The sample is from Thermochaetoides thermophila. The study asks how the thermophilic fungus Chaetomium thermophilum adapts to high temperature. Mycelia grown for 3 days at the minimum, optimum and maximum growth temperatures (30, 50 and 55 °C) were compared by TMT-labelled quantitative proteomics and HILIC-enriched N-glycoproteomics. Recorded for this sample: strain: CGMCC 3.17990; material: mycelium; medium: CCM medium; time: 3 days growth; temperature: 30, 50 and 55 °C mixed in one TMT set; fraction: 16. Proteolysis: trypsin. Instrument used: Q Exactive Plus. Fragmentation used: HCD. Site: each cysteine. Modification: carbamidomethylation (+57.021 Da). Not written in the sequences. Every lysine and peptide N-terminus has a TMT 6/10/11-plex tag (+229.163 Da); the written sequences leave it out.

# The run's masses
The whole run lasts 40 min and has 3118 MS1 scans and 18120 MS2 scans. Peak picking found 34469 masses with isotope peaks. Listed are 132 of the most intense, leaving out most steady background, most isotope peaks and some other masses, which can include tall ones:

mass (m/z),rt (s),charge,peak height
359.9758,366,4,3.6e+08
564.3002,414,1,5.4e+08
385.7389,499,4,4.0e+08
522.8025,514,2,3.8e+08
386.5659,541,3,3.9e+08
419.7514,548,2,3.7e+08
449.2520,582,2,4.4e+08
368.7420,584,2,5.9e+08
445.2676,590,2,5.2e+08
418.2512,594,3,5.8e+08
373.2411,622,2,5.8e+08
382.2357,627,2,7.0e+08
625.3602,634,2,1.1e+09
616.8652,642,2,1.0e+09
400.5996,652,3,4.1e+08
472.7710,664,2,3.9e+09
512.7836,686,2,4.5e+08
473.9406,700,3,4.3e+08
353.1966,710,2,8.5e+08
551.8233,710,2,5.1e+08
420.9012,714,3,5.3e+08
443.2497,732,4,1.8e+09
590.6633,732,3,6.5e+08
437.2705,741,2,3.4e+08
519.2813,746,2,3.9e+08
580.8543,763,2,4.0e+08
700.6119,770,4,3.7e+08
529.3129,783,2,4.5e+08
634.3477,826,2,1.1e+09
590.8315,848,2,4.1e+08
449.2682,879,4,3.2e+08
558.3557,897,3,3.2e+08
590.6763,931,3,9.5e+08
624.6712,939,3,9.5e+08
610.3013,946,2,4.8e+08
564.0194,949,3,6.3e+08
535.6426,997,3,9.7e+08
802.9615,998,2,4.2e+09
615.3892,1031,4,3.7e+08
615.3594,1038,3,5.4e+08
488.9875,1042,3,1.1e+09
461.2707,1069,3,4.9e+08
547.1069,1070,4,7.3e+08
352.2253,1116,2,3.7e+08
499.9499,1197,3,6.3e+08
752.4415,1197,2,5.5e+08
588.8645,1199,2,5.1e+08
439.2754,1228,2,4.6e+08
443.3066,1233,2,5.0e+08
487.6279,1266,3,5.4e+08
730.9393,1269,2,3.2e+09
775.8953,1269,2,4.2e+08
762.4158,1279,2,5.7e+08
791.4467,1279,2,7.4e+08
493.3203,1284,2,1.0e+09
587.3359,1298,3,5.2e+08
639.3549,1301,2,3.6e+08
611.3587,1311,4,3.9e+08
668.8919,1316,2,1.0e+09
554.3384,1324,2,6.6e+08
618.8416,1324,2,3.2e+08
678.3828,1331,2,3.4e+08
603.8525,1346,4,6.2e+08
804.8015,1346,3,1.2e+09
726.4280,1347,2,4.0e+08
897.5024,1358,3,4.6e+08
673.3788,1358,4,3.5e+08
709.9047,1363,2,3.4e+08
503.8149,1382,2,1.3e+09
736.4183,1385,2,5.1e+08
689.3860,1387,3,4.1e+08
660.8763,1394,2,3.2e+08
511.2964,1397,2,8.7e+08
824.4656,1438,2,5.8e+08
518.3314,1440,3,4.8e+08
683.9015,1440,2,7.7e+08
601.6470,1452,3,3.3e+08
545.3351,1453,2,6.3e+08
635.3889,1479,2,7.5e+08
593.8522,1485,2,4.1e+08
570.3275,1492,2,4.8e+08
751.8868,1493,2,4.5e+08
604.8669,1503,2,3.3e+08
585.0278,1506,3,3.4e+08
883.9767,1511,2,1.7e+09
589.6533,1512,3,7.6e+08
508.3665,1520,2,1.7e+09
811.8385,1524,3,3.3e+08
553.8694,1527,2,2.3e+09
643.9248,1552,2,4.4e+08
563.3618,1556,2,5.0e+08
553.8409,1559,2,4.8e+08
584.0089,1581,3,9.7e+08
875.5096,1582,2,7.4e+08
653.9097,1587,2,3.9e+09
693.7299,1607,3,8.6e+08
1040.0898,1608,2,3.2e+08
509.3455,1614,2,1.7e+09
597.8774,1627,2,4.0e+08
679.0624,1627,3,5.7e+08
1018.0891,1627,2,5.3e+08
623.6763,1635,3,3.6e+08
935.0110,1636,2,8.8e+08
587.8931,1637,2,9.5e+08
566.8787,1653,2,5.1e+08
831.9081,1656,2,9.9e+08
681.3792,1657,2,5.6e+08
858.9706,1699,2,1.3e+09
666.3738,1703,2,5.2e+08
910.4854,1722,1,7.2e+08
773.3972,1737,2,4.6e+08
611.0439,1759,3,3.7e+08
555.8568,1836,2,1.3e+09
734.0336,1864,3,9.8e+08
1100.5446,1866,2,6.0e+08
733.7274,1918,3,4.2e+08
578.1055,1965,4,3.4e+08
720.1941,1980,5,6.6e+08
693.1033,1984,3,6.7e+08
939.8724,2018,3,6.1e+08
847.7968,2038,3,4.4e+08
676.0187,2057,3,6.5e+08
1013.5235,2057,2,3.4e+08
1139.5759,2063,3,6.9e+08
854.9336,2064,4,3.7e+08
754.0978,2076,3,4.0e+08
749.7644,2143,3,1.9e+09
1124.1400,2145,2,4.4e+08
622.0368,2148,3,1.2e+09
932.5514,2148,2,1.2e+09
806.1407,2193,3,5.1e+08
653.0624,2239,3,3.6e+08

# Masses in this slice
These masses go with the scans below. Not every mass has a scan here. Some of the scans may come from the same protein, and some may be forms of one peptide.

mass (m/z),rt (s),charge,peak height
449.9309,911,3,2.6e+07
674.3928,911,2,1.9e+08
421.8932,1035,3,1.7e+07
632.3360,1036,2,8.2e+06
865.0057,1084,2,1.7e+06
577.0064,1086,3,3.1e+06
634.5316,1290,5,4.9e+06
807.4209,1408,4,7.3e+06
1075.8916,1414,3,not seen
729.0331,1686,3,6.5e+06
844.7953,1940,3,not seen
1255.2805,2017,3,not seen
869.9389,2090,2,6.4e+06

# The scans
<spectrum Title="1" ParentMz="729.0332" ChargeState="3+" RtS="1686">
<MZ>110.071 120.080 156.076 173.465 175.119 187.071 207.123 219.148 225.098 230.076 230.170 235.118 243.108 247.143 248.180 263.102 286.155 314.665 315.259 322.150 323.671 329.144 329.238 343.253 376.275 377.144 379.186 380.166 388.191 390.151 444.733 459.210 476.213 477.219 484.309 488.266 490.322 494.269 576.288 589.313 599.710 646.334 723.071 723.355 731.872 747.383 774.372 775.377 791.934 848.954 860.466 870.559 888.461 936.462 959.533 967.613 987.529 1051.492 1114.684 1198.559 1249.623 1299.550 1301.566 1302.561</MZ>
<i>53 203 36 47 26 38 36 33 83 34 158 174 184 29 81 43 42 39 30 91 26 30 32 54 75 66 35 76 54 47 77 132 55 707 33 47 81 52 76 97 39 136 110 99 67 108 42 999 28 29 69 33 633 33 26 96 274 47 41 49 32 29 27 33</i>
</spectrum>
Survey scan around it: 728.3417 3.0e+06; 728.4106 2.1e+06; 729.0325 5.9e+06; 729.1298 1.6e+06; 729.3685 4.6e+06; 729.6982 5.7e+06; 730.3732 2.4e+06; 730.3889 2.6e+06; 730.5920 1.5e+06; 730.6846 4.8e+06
Annotation:
immonium H: 110.071
immonium F: 120.080
y1: 156.076
internal GE: 187.071
internal PH-CO: 207.123
internal VF-CO: 219.148
y2-H2O: 225.098
internal DN: 230.076
tag ion: 230.170
internal PH: 235.118
y2: 243.108
internal VF: 247.143
internal FD: 263.102
internal PHS: 322.150
internal DNV: 329.144
internal FDN: 377.144
y3: 380.166
y4-H2O: 459.210
internal VFDN: 476.213
y4: 477.219
b3: 488.266
y5: 576.288
b4: 589.313
b5: 646.334
y6: 723.355
a6: 747.383
b6: 775.377
a7: 860.466
b7: 888.461
y8: 936.462
a8: 959.533
b8: 987.529
y9: 1051.492
y10: 1198.559
b10: 1249.623
First choice: GSNTGELVFDNVFVPHSH (99%)
Source protein: Isovaleryl-CoA dehydrogenase-like protein (CTHT_0013310, G0S1E5, Chaetomium thermophilum)

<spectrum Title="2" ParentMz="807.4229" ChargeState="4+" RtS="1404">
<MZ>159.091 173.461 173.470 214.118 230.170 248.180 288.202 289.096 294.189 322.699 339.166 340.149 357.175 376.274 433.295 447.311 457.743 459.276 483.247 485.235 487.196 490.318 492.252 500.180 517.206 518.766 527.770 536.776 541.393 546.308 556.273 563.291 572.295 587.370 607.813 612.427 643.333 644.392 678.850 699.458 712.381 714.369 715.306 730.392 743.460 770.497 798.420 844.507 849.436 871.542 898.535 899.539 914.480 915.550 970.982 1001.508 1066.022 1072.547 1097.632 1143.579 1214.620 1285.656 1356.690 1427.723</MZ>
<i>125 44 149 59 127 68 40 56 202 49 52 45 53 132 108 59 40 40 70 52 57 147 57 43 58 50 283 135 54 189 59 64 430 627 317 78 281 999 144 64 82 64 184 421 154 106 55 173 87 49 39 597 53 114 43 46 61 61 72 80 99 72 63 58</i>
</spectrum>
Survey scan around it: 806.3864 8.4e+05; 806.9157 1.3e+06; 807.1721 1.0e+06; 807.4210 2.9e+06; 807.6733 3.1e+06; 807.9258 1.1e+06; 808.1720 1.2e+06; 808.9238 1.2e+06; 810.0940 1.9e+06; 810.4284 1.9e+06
Annotation:
immonium W: 159.091
internal AAA: 214.118
tag ion: 230.170
y4++: 294.189
y5++: 322.699
internal TASP: 357.175
y1: 376.274
y2: 433.295
b3: 459.276
internal PSSAAA: 485.235
y3: 490.318
b4: 546.308
y4: 587.370
y5: 644.392
b6-H2O: 712.381
b6: 730.392
y6: 743.460
y7: 844.507
b8: 914.480
y8: 915.550
b9: 1001.508
b10: 1072.547
b11: 1143.579
b12: 1214.620
b13: 1285.656
b14: 1356.690
b15: 1427.723
First choice: GTASPSPSSAAAAAAAQANQGGAWATVGPGGK isolated at M+1 (95%)
Source protein: GYF domain-containing protein (CTHT_0064880, G0SG34, Chaetomium thermophilum)

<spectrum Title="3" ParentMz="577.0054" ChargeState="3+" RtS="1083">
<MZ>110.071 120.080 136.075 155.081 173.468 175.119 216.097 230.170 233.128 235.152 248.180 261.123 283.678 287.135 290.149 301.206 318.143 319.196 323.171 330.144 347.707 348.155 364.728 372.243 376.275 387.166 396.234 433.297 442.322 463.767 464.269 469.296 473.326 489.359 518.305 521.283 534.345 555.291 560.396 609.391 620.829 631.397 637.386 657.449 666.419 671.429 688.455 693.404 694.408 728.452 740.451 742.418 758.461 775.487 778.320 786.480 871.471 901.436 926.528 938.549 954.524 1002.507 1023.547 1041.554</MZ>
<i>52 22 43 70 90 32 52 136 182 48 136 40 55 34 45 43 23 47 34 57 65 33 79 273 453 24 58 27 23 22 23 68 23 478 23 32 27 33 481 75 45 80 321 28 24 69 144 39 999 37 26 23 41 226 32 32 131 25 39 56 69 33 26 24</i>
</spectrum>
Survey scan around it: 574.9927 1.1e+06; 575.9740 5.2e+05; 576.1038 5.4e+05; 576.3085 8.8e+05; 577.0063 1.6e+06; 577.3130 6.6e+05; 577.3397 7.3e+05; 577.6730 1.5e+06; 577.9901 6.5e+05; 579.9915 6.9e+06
Annotation:
immonium Y: 136.075
internal GP: 155.081
internal SQ: 216.097
tag ion: 230.170
internal PY-CO: 233.128
internal PY: 261.123
internal SQA: 287.135
b1: 301.206
internal GPY: 318.143
internal PPAG: 323.171
internal PYS-H2O: 330.144
internal PYS: 348.155
b2: 372.243
y1: 376.275
b3: 469.296
y2: 489.359
y7++: 518.305
y3: 560.396
a5: 609.391
b5: 637.386
y4-NH3: 671.429
y4: 688.455
b6: 694.408
y5-NH3: 758.461
y5: 775.487
a8: 926.528
y6: 938.549
b8: 954.524
b9-H2O: 1023.547
b9: 1041.554
First choice: AAPPAGPYSQAIK (99%)
Source protein: Uncharacterized protein (CTHT_0059590, G0SET0, Chaetomium thermophilum)

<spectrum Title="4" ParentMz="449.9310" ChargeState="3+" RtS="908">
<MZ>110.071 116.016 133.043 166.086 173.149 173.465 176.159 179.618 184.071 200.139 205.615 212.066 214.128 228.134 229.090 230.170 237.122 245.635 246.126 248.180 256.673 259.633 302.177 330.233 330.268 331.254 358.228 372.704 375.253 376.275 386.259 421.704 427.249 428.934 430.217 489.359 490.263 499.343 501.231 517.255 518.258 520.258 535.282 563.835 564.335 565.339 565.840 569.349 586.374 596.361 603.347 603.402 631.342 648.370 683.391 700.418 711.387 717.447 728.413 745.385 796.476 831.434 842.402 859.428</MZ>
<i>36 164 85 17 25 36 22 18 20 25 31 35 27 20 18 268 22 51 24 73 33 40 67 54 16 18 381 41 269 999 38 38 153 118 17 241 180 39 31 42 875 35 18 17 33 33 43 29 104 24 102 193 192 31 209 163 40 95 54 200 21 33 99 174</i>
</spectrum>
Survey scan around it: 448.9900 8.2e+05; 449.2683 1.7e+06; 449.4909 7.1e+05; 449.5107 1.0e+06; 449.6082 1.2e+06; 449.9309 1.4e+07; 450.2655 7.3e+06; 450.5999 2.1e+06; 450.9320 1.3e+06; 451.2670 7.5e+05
Annotation:
immonium C(cam): 133.043
internal IN-CO: 200.139
internal IN: 228.134
tag ion: 230.170
a1: 330.233
b1: 358.228
y1: 376.275
y2: 489.359
a2: 490.263
b2-NH3: 501.231
b2: 518.258
y3-NH3: 586.374
a3: 603.347
y3: 603.402
b3: 631.342
y4-NH3: 700.418
y4: 717.447
b4: 745.385
a5: 831.434
b5-NH3: 842.402
b5: 859.428
First choice: QCINNLK (99%)
Source protein: Uncharacterized protein (CTHT_0059590, G0SET0, Chaetomium thermophilum)

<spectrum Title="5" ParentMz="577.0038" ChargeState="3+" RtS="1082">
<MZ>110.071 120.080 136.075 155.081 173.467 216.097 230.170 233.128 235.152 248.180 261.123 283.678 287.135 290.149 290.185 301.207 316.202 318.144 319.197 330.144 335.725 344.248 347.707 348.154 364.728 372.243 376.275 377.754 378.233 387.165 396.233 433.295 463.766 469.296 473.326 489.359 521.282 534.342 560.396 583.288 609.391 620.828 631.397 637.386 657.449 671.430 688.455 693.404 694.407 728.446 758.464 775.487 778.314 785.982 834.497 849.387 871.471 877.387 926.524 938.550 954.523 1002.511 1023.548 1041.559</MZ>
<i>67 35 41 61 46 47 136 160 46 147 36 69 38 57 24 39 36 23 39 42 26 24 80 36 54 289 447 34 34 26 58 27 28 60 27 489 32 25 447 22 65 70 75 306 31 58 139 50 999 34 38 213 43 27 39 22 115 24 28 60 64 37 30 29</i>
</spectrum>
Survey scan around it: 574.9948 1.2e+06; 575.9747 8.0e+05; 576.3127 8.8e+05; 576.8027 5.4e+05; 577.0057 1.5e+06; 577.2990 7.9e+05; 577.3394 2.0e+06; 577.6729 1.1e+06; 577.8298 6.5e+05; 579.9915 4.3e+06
The same precursor as scan 3 and at about the same time. Recurring here: that scan's b8, b9, y1, y2, y3, y4, y5 and y6.
Annotation:
immonium Y: 136.075
internal GP: 155.081
internal SQ: 216.097
tag ion: 230.170
internal PY-CO: 233.128
internal PY: 261.123
internal SQA: 287.135
b1: 301.207
internal GPY: 318.144
internal PYS-H2O: 330.144
a2: 344.248
internal PYS: 348.154
b2: 372.243
y1: 376.275
b3: 469.296
y2: 489.359
y3: 560.396
internal PPAGPY: 583.288
a5: 609.391
b5: 637.386
y4-NH3: 671.430
y4: 688.455
b6: 694.407
y5-NH3: 758.464
y5: 775.487
a8: 926.524
y6: 938.550
b8: 954.523
b9-H2O: 1023.548
b9: 1041.559
First choice: AAPPAGPYSQAIK (99%)
Source protein: Uncharacterized protein (CTHT_0059590, G0SET0, Chaetomium thermophilum)

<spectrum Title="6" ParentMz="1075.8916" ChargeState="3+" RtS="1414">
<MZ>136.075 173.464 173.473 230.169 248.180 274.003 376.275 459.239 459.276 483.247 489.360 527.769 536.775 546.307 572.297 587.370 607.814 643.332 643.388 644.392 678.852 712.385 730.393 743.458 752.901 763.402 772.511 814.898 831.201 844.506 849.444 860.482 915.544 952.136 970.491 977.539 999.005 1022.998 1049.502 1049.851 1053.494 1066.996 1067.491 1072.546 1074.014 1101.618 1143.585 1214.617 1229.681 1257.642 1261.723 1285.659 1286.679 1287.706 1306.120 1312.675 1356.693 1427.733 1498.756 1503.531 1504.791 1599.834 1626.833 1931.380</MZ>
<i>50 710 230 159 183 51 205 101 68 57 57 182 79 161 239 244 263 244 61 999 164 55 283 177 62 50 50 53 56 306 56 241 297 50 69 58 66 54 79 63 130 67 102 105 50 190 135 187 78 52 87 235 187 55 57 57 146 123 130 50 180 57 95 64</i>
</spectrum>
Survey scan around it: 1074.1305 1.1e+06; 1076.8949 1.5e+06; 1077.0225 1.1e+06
Annotation:
tag ion: 230.169
y1: 376.275
b3: 459.276
b4: 546.307
y4: 587.370
y5: 644.392
b6-H2O: 712.385
b6: 730.393
y6: 743.458
y7: 844.506
y8: 915.544
b10: 1072.546
y9: 1101.618
b11: 1143.585
b12: 1214.617
y11: 1229.681
b13: 1285.659
b14: 1356.693
b15: 1427.733
b16: 1498.756
y15: 1599.834
b17: 1626.833
First choice: GTASPSPSSAAAAAAAQANQGGAWATVGPGGK (99%)
Source protein: GYF domain-containing protein (CTHT_0064880, G0SG34, Chaetomium thermophilum)

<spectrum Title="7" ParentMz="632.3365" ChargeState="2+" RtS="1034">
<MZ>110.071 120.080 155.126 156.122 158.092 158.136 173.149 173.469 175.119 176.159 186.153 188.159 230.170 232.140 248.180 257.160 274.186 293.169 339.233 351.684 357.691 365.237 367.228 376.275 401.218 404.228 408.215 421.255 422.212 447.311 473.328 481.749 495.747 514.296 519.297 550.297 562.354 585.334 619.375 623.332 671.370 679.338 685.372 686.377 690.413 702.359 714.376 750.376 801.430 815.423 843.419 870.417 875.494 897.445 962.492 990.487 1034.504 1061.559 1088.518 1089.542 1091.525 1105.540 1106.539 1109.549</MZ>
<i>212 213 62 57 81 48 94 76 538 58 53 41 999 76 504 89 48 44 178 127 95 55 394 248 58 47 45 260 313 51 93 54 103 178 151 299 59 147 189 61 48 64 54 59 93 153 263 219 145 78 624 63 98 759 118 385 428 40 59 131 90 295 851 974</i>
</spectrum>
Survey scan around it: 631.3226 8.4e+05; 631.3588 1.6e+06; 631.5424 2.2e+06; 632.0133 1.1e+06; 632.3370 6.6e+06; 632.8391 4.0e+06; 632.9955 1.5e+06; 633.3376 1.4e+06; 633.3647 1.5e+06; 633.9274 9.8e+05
Annotation:
immonium H: 110.071
immonium F: 120.080
y1-NH3: 158.092
y1: 175.119
tag ion: 230.170
y2-NH3: 257.160
y2: 274.186
a1: 339.233
b4++: 357.691
b1: 367.228
y3-NH3: 404.228
y3: 421.255
b5++: 422.212
b6++: 495.747
b2: 514.296
y4: 550.297
b3: 585.334
precursor-H2O++: 623.332
y5: 679.338
a4: 686.377
b4: 714.376
y6: 750.376
a5: 815.423
b5: 843.419
y7: 897.445
a6: 962.492
b6: 990.487
First choice: HFAEEFVR (99%)
Source protein: GYF domain-containing protein (CTHT_0064880, G0SG34, Chaetomium thermophilum)

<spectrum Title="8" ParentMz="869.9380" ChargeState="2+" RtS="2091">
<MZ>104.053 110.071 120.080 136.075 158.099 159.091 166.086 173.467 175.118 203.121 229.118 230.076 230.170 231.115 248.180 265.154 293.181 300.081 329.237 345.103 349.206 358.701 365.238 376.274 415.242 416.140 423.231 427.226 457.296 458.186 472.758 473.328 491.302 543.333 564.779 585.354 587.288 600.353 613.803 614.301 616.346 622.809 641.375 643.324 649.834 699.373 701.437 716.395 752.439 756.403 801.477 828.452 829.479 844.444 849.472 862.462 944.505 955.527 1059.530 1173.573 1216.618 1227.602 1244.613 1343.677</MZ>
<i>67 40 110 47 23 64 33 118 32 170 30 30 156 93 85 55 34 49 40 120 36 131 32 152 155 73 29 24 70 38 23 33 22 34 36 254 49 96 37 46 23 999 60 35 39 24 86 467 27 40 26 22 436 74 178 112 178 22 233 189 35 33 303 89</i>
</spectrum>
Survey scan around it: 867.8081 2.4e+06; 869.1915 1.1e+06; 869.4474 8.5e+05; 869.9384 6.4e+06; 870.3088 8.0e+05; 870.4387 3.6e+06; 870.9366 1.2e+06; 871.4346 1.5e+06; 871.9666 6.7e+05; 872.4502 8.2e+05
Annotation:
immonium M: 104.053
immonium F: 120.080
y1: 166.086
tag ion: 230.170
y2: 265.154
b1: 329.237
internal DDN: 345.103
internal DDNA: 416.140
b2: 457.296
internal IDDN: 458.186
b3: 585.354
b4-NH3: 699.373
b4: 716.395
b5: 829.479
b6: 944.505
b7: 1059.530
b8: 1173.573
a9: 1216.618
b9: 1244.613
b10: 1343.677
First choice: VQQMIDDNAVMVF (99%)
Source protein: Glutaredoxin domain-containing protein (CTHT_0068860, G0SH63, Chaetomium thermophilum)

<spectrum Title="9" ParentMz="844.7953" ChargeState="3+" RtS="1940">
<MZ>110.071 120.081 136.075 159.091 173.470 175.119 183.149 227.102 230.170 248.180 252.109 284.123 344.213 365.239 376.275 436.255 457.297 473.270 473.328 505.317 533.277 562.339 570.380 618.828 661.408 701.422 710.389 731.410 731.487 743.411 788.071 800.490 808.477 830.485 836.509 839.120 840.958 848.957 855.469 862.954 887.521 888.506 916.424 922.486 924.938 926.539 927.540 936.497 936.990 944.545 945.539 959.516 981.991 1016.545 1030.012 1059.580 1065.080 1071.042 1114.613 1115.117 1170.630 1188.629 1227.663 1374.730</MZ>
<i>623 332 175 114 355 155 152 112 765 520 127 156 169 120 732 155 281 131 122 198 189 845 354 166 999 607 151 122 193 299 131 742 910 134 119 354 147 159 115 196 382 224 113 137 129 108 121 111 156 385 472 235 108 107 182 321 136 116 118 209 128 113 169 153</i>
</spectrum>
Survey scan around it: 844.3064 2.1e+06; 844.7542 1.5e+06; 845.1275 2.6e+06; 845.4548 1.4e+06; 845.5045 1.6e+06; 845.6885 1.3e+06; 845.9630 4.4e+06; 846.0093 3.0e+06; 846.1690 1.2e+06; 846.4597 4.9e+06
Annotation:
immonium H: 110.071
immonium F: 120.081
internal PE: 227.102
tag ion: 230.170
internal NH: 252.109
internal GPE: 284.123
b1: 344.213
y1: 376.275
b2: 457.297
y6++: 473.270
y2: 505.317
y3: 562.339
b3: 570.380
y4: 661.408
b4: 701.422
b5: 800.490
y5: 808.477
precursor-NH3+++: 839.120
b14++: 862.954
b6: 887.521
b7-H2O: 926.539
b7-H2O iso1: 927.540
b7: 944.545
y6: 945.539
y16++: 981.991
y7: 1059.580
b9: 1170.630
b10: 1227.663
b11: 1374.730
First choice: NLLMVSGPEGFVNHFVGEK (99%)
Source protein: FAD-binding FR-type domain-containing protein (CTHT_0067640, G0SGU8, Chaetomium thermophilum)

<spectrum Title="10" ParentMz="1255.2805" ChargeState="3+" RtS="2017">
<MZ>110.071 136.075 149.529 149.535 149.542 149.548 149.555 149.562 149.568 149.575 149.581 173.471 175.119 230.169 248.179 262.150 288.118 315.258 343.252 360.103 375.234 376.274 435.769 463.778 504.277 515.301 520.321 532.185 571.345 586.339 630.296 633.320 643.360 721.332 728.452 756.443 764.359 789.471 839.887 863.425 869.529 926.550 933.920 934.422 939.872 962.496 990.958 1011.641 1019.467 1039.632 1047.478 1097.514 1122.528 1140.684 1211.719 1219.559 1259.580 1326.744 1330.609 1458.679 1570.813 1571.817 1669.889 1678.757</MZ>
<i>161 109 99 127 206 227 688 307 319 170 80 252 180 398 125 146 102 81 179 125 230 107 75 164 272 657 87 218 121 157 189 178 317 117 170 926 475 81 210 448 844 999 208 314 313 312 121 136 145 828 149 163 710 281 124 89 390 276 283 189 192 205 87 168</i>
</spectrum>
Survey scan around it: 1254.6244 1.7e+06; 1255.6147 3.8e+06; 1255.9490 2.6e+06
Annotation:
immonium H: 110.071
immonium Y: 136.075
y1: 175.119
tag ion: 230.169
y2: 262.150
internal TAD: 288.118
a1: 315.258
b1: 343.252
internal DED: 360.103
y3: 375.234
y4: 504.277
b3: 515.301
b4: 586.339
y10++: 630.296
y5: 633.320
b5: 643.360
y12-NH3++: 721.332
a6: 728.452
b6: 756.443
y6: 764.359
y14++: 839.887
y7: 863.425
b7: 869.529
b8: 926.550
y16++: 933.920
y16++ iso1: 934.422
y8: 962.496
a9: 1011.641
b9: 1039.632
y19++: 1047.478
y9: 1122.528
b10: 1140.684
b11: 1211.719
y10: 1259.580
b12: 1326.744
y12: 1458.679
b14: 1570.813
b14 iso1: 1571.817
b15: 1669.889
y14: 1678.757
First choice: LGDAGLLGITADEDVGGLGMGYQAHCVVMEELSR isolated at M+1 (99%)
Source protein: Isovaleryl-CoA dehydrogenase-like protein (CTHT_0013310, G0S1E5, Chaetomium thermophilum)

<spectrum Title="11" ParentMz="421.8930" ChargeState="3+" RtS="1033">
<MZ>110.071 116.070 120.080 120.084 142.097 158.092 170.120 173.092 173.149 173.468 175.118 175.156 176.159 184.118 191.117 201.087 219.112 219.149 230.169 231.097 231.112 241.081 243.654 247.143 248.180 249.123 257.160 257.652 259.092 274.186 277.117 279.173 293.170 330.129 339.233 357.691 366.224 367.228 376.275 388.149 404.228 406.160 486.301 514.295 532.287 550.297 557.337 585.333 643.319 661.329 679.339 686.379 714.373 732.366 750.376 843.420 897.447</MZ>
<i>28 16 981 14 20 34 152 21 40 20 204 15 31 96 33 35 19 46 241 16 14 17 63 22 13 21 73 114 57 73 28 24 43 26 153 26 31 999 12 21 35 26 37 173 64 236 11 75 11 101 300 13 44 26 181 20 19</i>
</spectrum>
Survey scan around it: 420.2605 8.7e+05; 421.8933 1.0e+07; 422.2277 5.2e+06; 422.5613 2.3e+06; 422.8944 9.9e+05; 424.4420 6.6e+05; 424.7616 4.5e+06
The same neutral mass as scan 7, in a different charge state and at about the same time. Recurring here: scan 7's b4++, b5, y1, y2, y4, y5, y6 and y7.
Annotation:
immonium H: 110.071
immonium F: 120.080
y1-NH3: 158.092
internal AE-CO: 173.092
y1: 175.118
b1++: 184.118
internal FA-CO: 191.117
internal AE: 201.087
internal FA: 219.112
internal FV-CO: 219.149
tag ion: 230.169
internal EE-CO: 231.097
internal EE-H2O: 241.081
internal FV: 247.143
internal EF-CO: 249.123
y2-NH3: 257.160
b2++: 257.652
internal EE: 259.092
y2: 274.186
internal EF: 277.117
b3++: 293.170
internal AEE: 330.129
a1: 339.233
b4++: 357.691
b1: 367.228
internal EEF-H2O: 388.149
y3-NH3: 404.228
internal EEF: 406.160
a2: 486.301
b2: 514.295
y4-H2O: 532.287
y4: 550.297
a3: 557.337
b3: 585.333
y5-H2O: 661.329
y5: 679.339
a4: 686.379
b4: 714.373
y6-H2O: 732.366
y6: 750.376
b5: 843.420
y7: 897.447
First choice: HFAEEFVR (99%)
Source protein: GYF domain-containing protein (CTHT_0064880, G0SG34, Chaetomium thermophilum)

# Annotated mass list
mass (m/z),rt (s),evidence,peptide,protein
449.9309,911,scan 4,QCINNLK,Uncharacterized protein (G0SET0)
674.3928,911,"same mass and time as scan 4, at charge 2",QCINNLK,Uncharacterized protein (G0SET0)
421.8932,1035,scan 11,HFAEEFVR,GYF domain-containing protein (G0SG34)
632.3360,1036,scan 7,HFAEEFVR,GYF domain-containing protein (G0SG34)
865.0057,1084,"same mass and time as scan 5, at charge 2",AAPPAGPYSQAIK,Uncharacterized protein (G0SET0)
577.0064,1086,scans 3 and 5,AAPPAGPYSQAIK,Uncharacterized protein (G0SET0)
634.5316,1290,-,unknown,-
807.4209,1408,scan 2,GTASPSPSSAAAAAAAQANQGGAWATVGPGGK isolated at M+1,GYF domain-containing protein (G0SG34)
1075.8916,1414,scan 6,GTASPSPSSAAAAAAAQANQGGAWATVGPGGK,GYF domain-containing protein (G0SG34)
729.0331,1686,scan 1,GSNTGELVFDNVFVPHSH,Isovaleryl-CoA dehydrogenase-like protein (G0S1E5)
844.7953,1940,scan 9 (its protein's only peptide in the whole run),NLLMVSGPEGFVNHFVGEK,FAD-binding FR-type domain-containing protein (G0SGU8) (rests on one peptide)
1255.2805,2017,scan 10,LGDAGLLGITADEDVGGLGMGYQAHCVVMEELSR isolated at M+1,Isovaleryl-CoA dehydrogenase-like protein (G0S1E5)
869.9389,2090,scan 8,VQQMIDDNAVMVF,Glutaredoxin domain-containing protein (G0SH63)

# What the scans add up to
- Scans 1 and 10: 2 peptides of Isovaleryl-CoA dehydrogenase-like protein (CTHT_0013310, G0S1E5, Chaetomium thermophilum). These scans cover residues 94-127 and 258-275 of its 439 residues.
- Scans 2, 6, 7 and 11: 2 peptides of GYF domain-containing protein (CTHT_0064880, G0SG34, Chaetomium thermophilum). These scans cover residues 1309-1340 and 1440-1447 of its 1505 residues.
- Scans 3, 4 and 5: 2 peptides of Uncharacterized protein (CTHT_0059590, G0SET0, Chaetomium thermophilum). These scans cover residues 11-23 and 53-59 of its 264 residues.